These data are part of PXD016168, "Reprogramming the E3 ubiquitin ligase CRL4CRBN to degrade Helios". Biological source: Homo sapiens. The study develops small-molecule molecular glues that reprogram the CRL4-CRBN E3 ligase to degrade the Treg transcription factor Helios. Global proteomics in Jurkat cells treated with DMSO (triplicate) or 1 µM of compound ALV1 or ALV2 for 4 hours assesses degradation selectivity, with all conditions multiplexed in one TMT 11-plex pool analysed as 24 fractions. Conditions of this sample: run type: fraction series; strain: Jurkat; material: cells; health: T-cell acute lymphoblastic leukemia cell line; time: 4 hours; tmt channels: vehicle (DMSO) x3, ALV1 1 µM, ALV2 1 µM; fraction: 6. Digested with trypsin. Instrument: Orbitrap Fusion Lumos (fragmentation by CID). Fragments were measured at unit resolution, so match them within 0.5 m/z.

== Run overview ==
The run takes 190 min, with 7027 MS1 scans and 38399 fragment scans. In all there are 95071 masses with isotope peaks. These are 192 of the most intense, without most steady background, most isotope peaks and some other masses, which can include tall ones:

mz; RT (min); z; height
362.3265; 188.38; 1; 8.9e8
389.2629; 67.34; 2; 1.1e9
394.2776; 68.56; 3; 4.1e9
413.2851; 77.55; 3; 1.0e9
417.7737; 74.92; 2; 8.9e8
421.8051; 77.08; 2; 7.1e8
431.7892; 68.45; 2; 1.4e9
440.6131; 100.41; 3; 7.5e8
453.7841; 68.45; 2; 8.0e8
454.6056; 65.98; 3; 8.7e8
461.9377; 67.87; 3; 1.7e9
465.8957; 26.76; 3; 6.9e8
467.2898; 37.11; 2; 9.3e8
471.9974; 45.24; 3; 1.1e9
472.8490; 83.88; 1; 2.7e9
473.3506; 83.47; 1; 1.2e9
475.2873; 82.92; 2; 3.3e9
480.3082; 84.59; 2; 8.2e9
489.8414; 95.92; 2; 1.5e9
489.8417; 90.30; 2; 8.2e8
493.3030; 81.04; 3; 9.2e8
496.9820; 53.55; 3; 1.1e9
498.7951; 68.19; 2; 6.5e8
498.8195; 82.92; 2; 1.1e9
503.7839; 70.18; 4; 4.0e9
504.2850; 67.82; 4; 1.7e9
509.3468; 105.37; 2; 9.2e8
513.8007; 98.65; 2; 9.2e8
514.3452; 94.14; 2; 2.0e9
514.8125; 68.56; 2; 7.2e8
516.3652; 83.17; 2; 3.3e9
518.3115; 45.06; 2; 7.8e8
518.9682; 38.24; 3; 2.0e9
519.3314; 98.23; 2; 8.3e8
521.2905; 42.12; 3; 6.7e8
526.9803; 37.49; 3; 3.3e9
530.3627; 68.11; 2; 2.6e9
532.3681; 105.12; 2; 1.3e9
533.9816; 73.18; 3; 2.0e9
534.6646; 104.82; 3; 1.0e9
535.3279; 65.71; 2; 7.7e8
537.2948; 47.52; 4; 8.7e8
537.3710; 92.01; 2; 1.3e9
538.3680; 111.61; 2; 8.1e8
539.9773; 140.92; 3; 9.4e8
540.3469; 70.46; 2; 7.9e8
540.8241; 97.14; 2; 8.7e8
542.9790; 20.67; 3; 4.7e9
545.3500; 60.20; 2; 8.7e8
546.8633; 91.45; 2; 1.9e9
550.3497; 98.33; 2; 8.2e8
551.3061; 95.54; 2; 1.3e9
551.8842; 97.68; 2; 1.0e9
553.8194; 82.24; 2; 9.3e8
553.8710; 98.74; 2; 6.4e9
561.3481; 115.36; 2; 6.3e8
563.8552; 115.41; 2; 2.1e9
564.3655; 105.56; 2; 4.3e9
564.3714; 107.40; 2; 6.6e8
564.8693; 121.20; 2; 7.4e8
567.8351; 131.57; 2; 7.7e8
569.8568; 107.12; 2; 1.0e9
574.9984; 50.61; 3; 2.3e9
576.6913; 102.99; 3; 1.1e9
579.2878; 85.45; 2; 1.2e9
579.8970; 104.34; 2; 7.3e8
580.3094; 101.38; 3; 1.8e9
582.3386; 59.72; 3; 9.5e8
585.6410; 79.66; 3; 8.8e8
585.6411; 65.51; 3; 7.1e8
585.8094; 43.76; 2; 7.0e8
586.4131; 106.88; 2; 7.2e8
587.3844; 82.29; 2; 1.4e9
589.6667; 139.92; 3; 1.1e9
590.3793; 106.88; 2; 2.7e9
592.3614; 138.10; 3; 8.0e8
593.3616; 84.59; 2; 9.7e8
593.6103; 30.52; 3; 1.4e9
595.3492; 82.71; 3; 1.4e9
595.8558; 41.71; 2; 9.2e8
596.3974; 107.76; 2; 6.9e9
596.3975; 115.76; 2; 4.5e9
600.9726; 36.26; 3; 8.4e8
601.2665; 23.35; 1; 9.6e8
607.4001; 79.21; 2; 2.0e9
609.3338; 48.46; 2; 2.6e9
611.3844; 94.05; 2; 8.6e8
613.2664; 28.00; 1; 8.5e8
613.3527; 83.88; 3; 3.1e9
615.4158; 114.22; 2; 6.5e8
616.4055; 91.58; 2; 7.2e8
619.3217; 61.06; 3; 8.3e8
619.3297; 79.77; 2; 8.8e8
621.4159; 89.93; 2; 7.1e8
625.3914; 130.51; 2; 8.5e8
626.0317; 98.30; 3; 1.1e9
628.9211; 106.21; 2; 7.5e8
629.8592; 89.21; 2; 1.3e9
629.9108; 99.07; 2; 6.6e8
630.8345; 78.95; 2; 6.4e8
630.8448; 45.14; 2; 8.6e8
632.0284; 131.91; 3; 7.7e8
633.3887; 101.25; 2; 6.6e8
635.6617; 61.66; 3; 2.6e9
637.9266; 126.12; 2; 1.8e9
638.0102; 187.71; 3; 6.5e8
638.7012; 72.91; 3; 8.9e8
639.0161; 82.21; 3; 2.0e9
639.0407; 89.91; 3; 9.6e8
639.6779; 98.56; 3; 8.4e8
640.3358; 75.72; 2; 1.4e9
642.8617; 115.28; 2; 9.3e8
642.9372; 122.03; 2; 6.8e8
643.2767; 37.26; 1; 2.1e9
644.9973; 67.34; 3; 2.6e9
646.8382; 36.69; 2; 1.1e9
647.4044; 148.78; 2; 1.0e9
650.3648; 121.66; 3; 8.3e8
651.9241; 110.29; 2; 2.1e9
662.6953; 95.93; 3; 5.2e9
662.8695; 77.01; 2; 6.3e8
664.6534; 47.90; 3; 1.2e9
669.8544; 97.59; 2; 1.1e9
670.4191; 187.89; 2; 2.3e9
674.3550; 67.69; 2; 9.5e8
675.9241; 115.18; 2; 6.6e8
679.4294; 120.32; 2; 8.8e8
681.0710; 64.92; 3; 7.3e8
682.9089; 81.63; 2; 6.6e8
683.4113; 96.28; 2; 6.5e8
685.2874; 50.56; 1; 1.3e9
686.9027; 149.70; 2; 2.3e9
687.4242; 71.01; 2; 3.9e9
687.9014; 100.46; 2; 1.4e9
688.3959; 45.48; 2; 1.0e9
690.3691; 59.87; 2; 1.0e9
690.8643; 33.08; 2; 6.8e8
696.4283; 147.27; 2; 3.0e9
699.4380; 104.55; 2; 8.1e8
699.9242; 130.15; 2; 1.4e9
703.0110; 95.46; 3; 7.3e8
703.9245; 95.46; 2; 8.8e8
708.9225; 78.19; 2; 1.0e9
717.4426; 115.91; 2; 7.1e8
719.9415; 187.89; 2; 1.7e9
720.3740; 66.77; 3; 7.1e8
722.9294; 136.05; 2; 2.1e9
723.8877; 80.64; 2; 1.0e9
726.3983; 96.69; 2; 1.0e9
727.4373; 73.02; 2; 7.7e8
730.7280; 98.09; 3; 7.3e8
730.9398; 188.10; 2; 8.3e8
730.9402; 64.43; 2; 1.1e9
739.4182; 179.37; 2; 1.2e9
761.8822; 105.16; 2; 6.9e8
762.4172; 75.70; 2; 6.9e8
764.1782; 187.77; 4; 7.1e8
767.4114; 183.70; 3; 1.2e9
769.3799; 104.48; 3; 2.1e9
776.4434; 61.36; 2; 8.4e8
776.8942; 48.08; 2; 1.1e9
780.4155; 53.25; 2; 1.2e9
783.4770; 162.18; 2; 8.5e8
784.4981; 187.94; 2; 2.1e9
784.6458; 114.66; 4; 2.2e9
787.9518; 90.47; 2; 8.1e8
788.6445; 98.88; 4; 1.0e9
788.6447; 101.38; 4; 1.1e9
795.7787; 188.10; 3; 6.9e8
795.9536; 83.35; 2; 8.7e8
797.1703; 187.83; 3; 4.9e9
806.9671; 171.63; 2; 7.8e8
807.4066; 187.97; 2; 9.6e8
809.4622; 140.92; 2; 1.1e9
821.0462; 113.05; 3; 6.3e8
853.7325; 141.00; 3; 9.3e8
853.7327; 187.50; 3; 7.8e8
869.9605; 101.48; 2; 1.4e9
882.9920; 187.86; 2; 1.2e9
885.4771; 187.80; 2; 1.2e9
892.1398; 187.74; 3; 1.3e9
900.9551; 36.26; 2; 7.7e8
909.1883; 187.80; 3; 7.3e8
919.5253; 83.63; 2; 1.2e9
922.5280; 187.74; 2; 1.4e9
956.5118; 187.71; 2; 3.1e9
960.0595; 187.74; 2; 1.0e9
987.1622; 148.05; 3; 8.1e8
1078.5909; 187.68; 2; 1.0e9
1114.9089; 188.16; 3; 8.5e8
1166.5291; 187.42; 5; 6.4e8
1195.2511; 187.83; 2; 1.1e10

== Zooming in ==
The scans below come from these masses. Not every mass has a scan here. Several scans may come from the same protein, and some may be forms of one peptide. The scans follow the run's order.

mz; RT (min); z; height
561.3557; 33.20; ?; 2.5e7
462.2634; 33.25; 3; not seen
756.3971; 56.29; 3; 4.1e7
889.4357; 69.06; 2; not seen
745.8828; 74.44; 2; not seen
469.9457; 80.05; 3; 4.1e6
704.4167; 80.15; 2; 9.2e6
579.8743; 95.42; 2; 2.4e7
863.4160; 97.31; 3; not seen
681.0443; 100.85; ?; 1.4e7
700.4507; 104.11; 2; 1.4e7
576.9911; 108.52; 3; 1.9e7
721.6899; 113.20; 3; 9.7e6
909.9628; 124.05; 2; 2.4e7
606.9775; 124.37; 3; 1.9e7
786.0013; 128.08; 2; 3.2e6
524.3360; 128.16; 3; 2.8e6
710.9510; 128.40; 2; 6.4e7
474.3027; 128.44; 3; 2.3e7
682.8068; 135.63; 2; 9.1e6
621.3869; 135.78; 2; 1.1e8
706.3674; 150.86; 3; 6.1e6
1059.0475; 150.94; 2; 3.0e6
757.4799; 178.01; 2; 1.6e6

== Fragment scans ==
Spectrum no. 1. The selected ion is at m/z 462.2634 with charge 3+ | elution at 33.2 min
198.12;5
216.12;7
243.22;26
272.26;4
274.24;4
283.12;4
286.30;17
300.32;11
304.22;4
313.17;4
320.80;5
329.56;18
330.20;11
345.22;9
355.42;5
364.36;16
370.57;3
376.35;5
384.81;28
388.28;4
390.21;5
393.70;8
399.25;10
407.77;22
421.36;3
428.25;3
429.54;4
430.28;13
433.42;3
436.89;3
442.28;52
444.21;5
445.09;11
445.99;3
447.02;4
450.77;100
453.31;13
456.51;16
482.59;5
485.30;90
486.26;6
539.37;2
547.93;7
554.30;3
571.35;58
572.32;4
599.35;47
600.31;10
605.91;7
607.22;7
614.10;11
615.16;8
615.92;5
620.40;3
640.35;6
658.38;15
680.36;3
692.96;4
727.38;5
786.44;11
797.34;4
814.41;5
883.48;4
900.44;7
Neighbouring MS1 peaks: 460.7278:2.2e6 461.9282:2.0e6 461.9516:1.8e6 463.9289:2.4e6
Proposed sequence: [+229.1629]-DIISQNPNVR [99%]
Fragment ions: 450.77 = b6^2; 485.30 = y4; 571.35 = b3; 599.35 = y5; 384.81 = b5-H2O^2; 243.22 = y4^2; 407.77 = y7^2; 286.30 = b3^2; 364.36 = y6^2; 456.51 = p-H2O^3; 658.38 = b4; 430.28 = a2; 300.32 = y5^2; 786.44 = b5; 600.31 = y5 13C; 345.22 = b1; 393.70 = b5^2; 900.44 = b6; 605.91 = b9^2; 486.26 = y4 13C; 640.35 = b4-H2O; 814.41 = y7; 727.38 = y6; 388.28 = y3; 883.48 = b6-NH3; 572.32 = b3 13C; 274.24 = y2

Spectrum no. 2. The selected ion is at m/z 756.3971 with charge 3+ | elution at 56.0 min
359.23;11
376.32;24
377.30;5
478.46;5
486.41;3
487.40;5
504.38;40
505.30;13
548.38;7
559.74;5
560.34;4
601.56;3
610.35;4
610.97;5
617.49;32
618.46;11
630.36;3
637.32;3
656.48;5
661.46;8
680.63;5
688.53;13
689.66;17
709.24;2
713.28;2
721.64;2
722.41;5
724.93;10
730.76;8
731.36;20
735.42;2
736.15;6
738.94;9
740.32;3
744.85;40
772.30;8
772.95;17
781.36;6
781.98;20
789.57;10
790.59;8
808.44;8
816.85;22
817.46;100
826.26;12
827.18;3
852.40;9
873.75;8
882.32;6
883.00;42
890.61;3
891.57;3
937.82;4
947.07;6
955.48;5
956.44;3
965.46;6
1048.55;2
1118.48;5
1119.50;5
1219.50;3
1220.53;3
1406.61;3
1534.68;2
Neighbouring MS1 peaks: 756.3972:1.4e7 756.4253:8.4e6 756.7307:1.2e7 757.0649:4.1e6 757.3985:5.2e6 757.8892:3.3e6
Proposed sequence: [+229.1629]-EPPC[+57.0215]NQYTGTTTALQK[+229.1629] [99%]
Fragment ions: 504.38 = y2; 617.49 = y3; 376.32 = y1; 816.85 = b13-H2O^2; 689.66 = b10^2; 505.30 = y2 13C; 688.53 = y4; 826.26 = b13^2; 618.46 = y3 13C; 359.23 = b1; 789.57 = y5; 377.30 = y1 13C; 487.40 = y2-NH3; 1118.48 = b7; 955.48 = b6; 610.35 = b8^2; 486.41 = y2-H2O; 890.61 = y6; 956.44 = b6 13C; 1219.50 = b8; 1048.55 = y8; 713.28 = b4

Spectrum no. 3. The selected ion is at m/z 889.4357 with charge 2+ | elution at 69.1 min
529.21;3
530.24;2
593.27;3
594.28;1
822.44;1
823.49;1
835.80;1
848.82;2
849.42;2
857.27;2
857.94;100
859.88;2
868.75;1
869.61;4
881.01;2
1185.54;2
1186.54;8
Proposed sequence: [+229.1629]-TM[+15.9949]DYAEVSNTFVR [60%]
Fragment ions: 593.27 = b3; 1185.54 = y10; 594.28 = b3 13C

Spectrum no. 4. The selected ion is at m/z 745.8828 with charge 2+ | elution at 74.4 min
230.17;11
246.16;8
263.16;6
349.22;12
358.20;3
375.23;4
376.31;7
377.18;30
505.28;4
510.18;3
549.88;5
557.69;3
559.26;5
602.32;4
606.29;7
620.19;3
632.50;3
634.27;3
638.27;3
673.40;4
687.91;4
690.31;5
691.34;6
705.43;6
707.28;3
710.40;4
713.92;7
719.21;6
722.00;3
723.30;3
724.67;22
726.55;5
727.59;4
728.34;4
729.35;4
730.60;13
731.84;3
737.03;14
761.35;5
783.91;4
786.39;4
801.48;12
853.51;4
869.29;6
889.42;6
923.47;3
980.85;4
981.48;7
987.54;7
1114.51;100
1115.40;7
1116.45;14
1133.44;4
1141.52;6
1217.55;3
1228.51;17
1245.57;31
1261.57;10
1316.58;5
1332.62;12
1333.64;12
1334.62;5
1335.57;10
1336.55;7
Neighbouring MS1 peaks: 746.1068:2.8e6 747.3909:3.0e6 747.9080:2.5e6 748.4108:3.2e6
Proposed sequence: [+229.1629]-FPQQAWEEAR [99%]
Fragment ions: 1114.51 = y9; 1245.57 = b8; 377.18 = b1; 1228.51 = b8-NH3; 1116.45 = b7; 737.03 = p-H2O^2; 730.60 = b4; 349.22 = a1; 801.48 = b5; 246.16 = y2; 1115.40 = y9 13C; 987.54 = b6; 889.42 = y7; 1316.58 = b9; 690.31 = y5; 761.35 = y6; 375.23 = y3; 602.32 = b3; 358.20 = y3-NH3

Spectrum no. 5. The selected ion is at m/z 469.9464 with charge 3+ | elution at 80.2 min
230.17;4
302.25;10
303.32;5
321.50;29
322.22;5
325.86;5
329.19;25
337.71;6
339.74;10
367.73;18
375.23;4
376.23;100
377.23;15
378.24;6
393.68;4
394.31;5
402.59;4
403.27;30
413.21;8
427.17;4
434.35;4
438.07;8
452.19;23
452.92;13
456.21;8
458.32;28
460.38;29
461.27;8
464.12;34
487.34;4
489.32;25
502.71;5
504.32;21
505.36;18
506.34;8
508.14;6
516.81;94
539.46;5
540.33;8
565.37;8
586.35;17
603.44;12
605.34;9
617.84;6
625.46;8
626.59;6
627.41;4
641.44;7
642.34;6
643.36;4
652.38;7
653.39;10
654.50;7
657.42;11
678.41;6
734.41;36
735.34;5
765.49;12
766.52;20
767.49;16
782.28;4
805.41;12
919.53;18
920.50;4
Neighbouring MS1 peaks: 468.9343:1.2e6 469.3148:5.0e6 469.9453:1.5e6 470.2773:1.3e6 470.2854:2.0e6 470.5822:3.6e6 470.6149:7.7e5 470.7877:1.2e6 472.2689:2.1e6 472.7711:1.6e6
Proposed sequence: [+229.1629]-EVFEANLK[+229.1629] [98%]
Fragment ions: 376.23 = y1; 516.81 = b7^2; 734.41 = b4; 464.12 = p-H2O^3; 403.27 = b5^2; 460.38 = b6^2; 458.32 = b2; 489.32 = y2; 367.73 = b4^2; 919.53 = b6; 377.23 = y1 13C; 603.44 = y3; 805.41 = b5; 657.42 = y4-NH3; 302.25 = y3^2; 605.34 = b3; 337.71 = y4^2; 735.34 = b4 13C; 920.50 = b6 13C

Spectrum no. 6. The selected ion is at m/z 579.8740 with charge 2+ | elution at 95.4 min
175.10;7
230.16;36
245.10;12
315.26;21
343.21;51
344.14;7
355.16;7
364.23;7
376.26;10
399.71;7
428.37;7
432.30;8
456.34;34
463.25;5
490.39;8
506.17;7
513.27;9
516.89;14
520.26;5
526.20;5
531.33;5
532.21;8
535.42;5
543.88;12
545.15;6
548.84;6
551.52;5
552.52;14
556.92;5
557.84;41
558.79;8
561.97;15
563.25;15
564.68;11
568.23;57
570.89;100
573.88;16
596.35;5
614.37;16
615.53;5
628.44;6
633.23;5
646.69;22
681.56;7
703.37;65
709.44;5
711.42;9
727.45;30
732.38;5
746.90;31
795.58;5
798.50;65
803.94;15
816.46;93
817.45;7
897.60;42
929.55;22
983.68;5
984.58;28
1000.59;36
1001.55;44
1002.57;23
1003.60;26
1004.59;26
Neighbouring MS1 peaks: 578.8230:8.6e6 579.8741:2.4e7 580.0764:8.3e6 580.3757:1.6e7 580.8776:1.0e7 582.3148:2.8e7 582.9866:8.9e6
Proposed sequence: [+229.1629]-LLGTLAVSR [99%]
Fragment ions: 570.89 = p-H2O^2; 816.46 = y8; 798.50 = b6; 703.37 = y7; 343.21 = b1; 897.60 = b7; 456.34 = b2; 727.45 = b5; 984.58 = b8; 315.26 = a1; 614.37 = b4; 245.10 = y2-NH3; 513.27 = b3; 432.30 = y4; 175.10 = y1; 428.37 = a2; 817.45 = y8 13C; 628.44 = y6-H2O; 596.35 = b4-H2O; 615.53 = b4 13C; 709.44 = b5-H2O

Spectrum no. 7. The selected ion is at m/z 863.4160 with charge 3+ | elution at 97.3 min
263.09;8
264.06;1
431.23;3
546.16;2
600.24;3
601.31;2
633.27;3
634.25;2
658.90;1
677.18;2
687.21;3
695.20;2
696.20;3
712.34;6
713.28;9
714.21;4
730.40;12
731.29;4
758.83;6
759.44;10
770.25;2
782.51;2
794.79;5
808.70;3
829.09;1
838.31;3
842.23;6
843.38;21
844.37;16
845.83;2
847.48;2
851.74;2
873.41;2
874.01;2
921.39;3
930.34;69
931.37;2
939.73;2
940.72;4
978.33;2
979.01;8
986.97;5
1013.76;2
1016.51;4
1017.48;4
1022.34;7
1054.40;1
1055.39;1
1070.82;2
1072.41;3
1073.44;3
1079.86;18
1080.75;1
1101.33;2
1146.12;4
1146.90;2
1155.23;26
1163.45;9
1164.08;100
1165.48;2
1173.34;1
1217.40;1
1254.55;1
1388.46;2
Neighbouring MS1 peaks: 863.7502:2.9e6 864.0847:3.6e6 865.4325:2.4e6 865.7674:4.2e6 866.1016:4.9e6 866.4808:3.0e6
Proposed sequence: ENGSDNLPSSAGSGDK[+229.1629]PLSDPAPF [99%]
Fragment ions: 930.34 = y17^2; 843.38 = y8; 1079.86 = b20^2; 730.40 = y12^2 or b7; 1163.45 = b22^2; 713.28 = b7-NH3; 263.09 = y2; 712.34 = b7-H2O; 758.83 = y13^2; 714.21 = b7-NH3 13C; 633.27 = y6; 431.23 = y4; 1072.41 = b11; 873.41 = b16^2; 634.25 = y6 13C

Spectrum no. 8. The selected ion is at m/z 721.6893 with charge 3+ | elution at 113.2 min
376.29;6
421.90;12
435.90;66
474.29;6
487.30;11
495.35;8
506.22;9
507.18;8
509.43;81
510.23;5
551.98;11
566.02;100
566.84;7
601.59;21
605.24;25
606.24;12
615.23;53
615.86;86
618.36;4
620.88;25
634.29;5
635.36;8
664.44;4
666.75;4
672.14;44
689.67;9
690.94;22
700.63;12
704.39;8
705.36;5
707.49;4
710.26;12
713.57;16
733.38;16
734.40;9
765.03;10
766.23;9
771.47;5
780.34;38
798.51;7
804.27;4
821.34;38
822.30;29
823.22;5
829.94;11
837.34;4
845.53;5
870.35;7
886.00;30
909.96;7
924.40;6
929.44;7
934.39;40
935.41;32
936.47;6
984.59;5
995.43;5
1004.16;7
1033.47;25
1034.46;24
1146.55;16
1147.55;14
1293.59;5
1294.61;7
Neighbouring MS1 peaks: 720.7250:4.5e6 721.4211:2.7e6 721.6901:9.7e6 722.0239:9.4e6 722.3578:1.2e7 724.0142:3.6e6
Proposed sequence: [+229.1629]-EDC[+57.0215]VHFLVLTDVC[+57.0215]GNR [99%]
Fragment ions: 566.02 = b7^2; 509.43 = b6^2; 435.90 = b5^2; 615.23 = b8^2; 672.14 = b9^2; 934.39 = y8; 821.34 = y7; 780.34 = b11^2; 605.24 = y5; 1033.47 = y9; 733.38 = b4; 1146.55 = y10; 713.57 = b10-H2O^2; 1147.55 = y10 13C; 506.22 = y4; 734.40 = b4 13C; 870.35 = b5; 474.29 = b2; 634.29 = b3; 845.53 = y14^2; 1293.59 = y11; 804.27 = y7-NH3

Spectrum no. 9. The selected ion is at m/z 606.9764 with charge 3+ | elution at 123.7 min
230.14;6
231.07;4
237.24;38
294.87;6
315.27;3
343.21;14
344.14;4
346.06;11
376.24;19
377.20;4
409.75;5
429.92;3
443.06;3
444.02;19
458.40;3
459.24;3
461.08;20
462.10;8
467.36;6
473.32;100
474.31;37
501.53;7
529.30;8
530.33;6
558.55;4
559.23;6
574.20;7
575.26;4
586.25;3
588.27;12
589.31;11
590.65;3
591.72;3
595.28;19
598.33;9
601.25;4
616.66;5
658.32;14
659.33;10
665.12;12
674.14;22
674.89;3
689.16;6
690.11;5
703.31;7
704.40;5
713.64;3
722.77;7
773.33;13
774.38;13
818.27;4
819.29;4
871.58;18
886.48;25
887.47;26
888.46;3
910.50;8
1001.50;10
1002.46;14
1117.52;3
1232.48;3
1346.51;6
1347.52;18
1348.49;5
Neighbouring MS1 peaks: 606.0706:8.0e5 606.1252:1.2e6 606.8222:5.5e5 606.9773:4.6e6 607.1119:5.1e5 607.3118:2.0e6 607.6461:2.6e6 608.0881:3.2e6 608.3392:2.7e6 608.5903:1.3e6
Proposed sequence: [+229.1629]-IWEDLDDDDPK[+229.1629] [99%]
Fragment ions: 473.32 = y2; 237.24 = y2^2; 474.31 = y2 13C; 886.48 = b5; 674.14 = b9^2; 444.02 = b5^2; 376.24 = y1; 343.21 = b1; 658.32 = b3; 773.33 = b4; 588.27 = y3; 1001.50 = b6; 529.30 = b2; 703.31 = y4; 1346.51 = b9; 467.36 = y6^2; 409.75 = y5^2; 377.20 = y1 13C; 818.27 = y5; 315.27 = a1

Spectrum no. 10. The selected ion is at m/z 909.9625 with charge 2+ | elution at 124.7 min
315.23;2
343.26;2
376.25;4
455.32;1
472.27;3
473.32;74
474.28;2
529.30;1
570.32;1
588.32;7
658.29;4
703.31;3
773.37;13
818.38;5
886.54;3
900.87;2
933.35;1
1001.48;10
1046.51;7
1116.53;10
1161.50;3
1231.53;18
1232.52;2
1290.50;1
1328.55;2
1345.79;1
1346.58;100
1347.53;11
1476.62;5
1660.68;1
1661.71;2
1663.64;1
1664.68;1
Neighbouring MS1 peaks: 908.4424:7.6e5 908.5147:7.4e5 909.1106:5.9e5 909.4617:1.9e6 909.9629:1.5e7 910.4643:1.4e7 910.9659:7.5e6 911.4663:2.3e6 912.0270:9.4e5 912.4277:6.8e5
Same neutral mass as scan 9, at another charge. Shared peaks include that scan's b5, b6, b9, y1, y2, y3, y4 and y5.
Proposed sequence: [+229.1629]-IWEDLDDDDPK[+229.1629] [99%]
Fragment ions: 1346.58 = b9; 473.32 = y2; 1231.53 = b8; 773.37 = b4; 1347.53 = b9 13C; 1116.53 = b7; 1001.48 = b6; 588.32 = y3; 1046.51 = y7; 818.38 = y5; 1476.62 = y10; 376.25 = y1; 658.29 = b3; 1161.50 = y8; 703.31 = y4; 886.54 = b5; 1328.55 = b9-H2O; 474.28 = y2 13C; 343.26 = b1; 1232.52 = b8 13C; 315.23 = a1; 529.30 = b2; 455.32 = y2-H2O; 570.32 = y3-H2O

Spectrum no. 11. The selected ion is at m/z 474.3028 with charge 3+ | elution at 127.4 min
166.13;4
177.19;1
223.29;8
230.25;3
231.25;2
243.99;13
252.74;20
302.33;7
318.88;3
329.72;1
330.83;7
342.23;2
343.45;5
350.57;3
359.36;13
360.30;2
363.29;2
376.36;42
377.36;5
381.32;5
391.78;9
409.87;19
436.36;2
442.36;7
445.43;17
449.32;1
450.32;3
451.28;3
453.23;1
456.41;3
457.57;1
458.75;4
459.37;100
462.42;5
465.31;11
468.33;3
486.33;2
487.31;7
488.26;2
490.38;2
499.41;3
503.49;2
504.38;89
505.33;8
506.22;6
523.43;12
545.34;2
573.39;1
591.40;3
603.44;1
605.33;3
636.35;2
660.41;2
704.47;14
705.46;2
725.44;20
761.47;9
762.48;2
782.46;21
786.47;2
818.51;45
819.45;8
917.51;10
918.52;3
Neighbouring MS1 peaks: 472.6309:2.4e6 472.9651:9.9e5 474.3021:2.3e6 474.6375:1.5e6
Proposed sequence: [+229.1629]-LFTIGGVQK[+229.1629] [99%]
Fragment ions: 459.37 = b7^2; 504.38 = y2; 818.51 = b6; 376.36 = y1; 252.74 = y2^2; 409.87 = b6^2; 704.47 = b4; 359.36 = y5^2; 523.43 = b8^2; 917.51 = b7; 761.47 = b5; 819.45 = b6 13C; 505.33 = y2 13C; 302.33 = y3^2; 330.83 = y4^2; 487.31 = y2-NH3; 462.42 = a2; 377.36 = y1 13C; 381.32 = b5^2; 591.40 = b3; 450.32 = b7-H2O^2; 918.52 = b7 13C; 660.41 = y4; 486.33 = y2-H2O; 705.46 = b4 13C; 490.38 = b2; 762.48 = b5 13C; 488.26 = y2-NH3 13C

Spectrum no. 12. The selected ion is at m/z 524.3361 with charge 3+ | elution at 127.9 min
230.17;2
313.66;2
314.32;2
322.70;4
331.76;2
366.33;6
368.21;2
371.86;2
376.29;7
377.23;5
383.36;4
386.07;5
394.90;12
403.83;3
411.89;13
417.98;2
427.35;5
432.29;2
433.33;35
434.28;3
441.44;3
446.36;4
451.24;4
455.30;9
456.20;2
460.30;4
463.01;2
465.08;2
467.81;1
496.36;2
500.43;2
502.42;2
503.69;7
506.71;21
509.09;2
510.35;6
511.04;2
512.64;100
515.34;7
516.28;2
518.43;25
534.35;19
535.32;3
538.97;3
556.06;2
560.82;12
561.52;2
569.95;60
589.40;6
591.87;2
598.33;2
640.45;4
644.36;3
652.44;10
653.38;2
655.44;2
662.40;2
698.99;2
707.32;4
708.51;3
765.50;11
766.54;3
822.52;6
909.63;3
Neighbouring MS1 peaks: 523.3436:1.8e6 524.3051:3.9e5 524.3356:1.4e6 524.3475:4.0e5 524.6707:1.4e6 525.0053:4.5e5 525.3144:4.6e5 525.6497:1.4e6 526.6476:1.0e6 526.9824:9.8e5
Proposed sequence: [+229.1629]-ILPVLGSQTGK[+229.1629] [99%]
Fragment ions: 569.95 = b9^2; 433.33 = y2; 518.43 = p-H2O^3; 534.35 = y3; 411.89 = b6^2; 560.82 = b9-H2O^2; 394.90 = y6-H2O^2; 765.50 = b5; 652.44 = b4; 455.30 = b7^2; 376.29 = y1; 589.40 = b10-H2O^2; 822.52 = b6; 383.36 = b5^2; 460.30 = y7^2; 909.63 = b7; 434.28 = y2 13C; 403.83 = y6^2; 644.36 = y4-H2O; 766.54 = b5 13C; 653.38 = b4 13C

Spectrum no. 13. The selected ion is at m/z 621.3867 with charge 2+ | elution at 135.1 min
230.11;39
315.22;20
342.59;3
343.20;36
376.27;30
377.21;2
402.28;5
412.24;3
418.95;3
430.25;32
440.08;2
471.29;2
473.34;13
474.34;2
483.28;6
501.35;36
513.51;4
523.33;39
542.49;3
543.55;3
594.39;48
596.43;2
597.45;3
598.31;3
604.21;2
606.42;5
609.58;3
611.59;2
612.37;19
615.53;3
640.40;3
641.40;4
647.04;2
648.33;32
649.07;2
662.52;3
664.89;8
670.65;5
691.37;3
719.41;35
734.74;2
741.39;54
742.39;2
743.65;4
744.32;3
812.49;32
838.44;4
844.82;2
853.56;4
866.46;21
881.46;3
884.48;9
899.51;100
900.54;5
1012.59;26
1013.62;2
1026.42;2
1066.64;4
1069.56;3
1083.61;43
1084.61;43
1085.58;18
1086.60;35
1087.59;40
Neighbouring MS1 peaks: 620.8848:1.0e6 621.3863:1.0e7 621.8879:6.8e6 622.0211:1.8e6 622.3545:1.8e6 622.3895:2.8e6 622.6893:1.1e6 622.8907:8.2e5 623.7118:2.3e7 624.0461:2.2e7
Proposed sequence: [+229.1629]-LSAFAFK[+229.1629] [99%]
Fragment ions: 899.51 = y6; 741.39 = y4; 594.39 = y3; 523.33 = y2; 501.35 = b3; 343.20 = b1; 719.41 = b5; 812.49 = y5; 648.33 = b4; 430.25 = b2; 376.27 = y1; 866.46 = b6; 315.22 = a1; 612.37 = p-H2O^2; 473.34 = a3; 483.28 = b3-H2O; 900.54 = y6 13C; 402.28 = a2; 412.24 = b2-H2O; 691.37 = a5; 881.46 = y6-H2O; 377.21 = y1 13C; 742.39 = y4 13C

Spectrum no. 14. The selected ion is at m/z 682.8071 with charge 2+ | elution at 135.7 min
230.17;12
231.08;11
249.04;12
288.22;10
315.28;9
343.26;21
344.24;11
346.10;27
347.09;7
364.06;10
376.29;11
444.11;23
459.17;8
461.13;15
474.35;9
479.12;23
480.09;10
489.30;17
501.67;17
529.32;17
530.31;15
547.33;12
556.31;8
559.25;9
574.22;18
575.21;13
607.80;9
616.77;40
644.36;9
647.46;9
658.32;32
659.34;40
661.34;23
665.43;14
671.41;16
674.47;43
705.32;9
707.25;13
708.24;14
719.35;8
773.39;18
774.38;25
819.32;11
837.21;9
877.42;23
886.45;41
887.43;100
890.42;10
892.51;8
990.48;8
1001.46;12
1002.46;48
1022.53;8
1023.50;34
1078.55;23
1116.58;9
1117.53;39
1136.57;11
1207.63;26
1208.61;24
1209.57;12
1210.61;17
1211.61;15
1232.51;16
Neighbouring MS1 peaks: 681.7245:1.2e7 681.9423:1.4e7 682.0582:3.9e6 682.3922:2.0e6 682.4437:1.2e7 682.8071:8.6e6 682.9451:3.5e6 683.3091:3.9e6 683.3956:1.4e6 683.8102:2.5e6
Against scan 9, the neutral mass is about 454.31 Da lighter. Recurring here: that scan's b1, b2, b3, b4, b5 and b6. Moved by the same mass: scan 9's y4 to 249.04 (y2 here), y5 to 364.06 (y3 here).
Proposed sequence: [+229.1629]-IWEDLDDDD [99%]
Fragment ions: 886.45 = b5; 658.32 = b3; 346.10 = y3-H2O; 479.12 = y4; 343.26 = b1; 574.22 = y5-H2O; 773.39 = b4; 529.32 = b2; 461.13 = y4-H2O; 707.25 = y6; 1001.46 = b6; 249.04 = y2; 364.06 = y3; 480.09 = y4 13C; 315.28 = a1; 1116.58 = b7

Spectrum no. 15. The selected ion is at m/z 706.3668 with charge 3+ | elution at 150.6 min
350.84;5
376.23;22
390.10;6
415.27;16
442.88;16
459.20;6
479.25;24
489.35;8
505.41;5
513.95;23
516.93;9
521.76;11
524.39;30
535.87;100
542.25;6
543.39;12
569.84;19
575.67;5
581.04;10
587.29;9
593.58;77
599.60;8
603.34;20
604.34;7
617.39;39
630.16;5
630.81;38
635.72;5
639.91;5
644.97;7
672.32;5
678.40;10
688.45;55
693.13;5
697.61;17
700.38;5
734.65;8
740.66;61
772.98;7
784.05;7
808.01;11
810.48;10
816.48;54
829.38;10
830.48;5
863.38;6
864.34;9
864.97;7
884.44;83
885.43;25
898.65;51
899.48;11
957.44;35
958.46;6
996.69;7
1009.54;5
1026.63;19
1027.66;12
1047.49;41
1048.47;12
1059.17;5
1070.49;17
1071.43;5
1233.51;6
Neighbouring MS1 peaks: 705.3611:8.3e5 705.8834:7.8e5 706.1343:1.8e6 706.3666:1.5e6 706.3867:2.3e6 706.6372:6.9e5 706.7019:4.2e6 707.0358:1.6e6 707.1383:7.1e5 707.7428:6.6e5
Proposed sequence: [+229.1629]-ENNIEQIYPVNAISFH [99%]
Fragment ions: 535.87 = b7^2; 884.44 = y8; 688.45 = y6; 1047.49 = y9; 617.39 = b8^2; 957.44 = b6; 524.39 = y9^2; 885.43 = y8 13C; 479.25 = b6^2; 1070.49 = b7; 415.27 = b5^2; 442.88 = y8^2; 1048.47 = y9 13C; 808.01 = b12^2; 581.04 = y10^2; 829.38 = b5; 864.34 = b13^2; 587.29 = b3; 644.97 = y11^2; 390.10 = y3; 1233.51 = b8; 958.46 = b6 13C; 672.32 = a4; 830.48 = b5 13C; 700.38 = b4; 1071.43 = b7 13C

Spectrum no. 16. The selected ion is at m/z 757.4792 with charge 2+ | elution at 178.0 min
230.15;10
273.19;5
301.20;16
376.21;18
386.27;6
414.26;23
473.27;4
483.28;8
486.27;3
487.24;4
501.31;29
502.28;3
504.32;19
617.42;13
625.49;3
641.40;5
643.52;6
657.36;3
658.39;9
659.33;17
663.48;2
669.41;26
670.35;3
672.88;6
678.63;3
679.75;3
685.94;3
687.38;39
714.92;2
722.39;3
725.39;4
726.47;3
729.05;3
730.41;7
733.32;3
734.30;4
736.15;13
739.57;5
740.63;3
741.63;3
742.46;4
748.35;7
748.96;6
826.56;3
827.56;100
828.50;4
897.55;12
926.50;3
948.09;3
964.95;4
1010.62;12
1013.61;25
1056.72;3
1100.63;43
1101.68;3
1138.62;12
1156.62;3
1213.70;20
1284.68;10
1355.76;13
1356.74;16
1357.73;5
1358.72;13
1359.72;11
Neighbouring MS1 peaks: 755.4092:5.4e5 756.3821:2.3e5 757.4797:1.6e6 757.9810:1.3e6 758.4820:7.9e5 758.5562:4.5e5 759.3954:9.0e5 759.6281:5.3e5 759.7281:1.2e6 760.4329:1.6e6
Proposed sequence: [+229.1629]-AISWPLLQK[+229.1629] [99%]
Fragment ions: 827.56 = y5; 1100.63 = y7; 687.38 = b4; 501.31 = b3; 669.41 = b4-H2O; 1013.61 = y6; 414.26 = b2; 1213.70 = y8; 504.32 = y2; 376.21 = y1; 301.20 = b1; 617.42 = y3; 1010.62 = b7; 1138.62 = b8; 897.55 = b6; 483.28 = b3-H2O; 730.41 = y4; 386.27 = a2; 273.19 = a1; 487.24 = y2-NH3; 828.50 = y5 13C; 473.27 = a3; 502.28 = b3 13C; 670.35 = b4-H2O 13C; 1101.68 = y7 13C; 486.27 = y2-H2O

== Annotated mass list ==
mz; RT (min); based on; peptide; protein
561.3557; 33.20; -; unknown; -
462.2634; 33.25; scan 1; [+229.1629]-DIISQNPNVR; KATNA1
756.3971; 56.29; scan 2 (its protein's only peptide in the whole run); [+229.1629]-EPPC[+57.0215]NQYTGTTTALQK[+229.1629]; PRKACB (rests on one peptide)
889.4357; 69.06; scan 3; [+229.1629]-TM[+15.9949]DYAEVSNTFVR (uncertain); POLR3C, if the peptide is right
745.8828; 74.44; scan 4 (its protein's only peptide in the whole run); [+229.1629]-FPQQAWEEAR; SCAPER (rests on one peptide)
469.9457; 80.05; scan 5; [+229.1629]-EVFEANLK[+229.1629]; DENND3
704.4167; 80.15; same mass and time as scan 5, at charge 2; [+229.1629]-EVFEANLK[+229.1629]; DENND3
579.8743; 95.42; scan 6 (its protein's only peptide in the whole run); [+229.1629]-LLGTLAVSR; PPM1M (rests on one peptide)
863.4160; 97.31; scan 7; ENGSDNLPSSAGSGDK[+229.1629]PLSDPAPF; TPD52L2
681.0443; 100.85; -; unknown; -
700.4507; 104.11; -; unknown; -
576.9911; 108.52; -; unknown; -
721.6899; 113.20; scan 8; [+229.1629]-EDC[+57.0215]VHFLVLTDVC[+57.0215]GNR; DENND3
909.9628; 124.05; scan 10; [+229.1629]-IWEDLDDDDPK[+229.1629]; WDHD1
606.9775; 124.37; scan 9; [+229.1629]-IWEDLDDDDPK[+229.1629]; WDHD1
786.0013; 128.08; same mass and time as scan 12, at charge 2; [+229.1629]-ILPVLGSQTGK[+229.1629]; DUSP12
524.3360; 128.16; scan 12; [+229.1629]-ILPVLGSQTGK[+229.1629]; DUSP12
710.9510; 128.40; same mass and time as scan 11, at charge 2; [+229.1629]-LFTIGGVQK[+229.1629]; WDHD1
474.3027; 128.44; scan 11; [+229.1629]-LFTIGGVQK[+229.1629]; WDHD1
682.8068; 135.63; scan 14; [+229.1629]-IWEDLDDDD; WDHD1
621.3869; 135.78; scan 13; [+229.1629]-LSAFAFK[+229.1629]; WDHD1
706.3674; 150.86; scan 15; [+229.1629]-ENNIEQIYPVNAISFH; BUB3
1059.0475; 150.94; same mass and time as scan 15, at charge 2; [+229.1629]-ENNIEQIYPVNAISFH; BUB3
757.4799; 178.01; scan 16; [+229.1629]-AISWPLLQK[+229.1629]; WDHD1

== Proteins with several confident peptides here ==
- Scans 5 and 8: 2 peptides of DENN domain-containing protein 3 (DENND3, A2RUS2). These scans cover residues 59-74 and 791-798 of its 1198 residues.
- Scans 9, 10, 11, 13, 14 and 16: 5 peptides of WD repeat and HMG-box DNA-binding protein 1 (WDHD1, O75717). These scans cover residues 39-49, 171-179, 556-564 and 1121-1127 of its 1129 residues.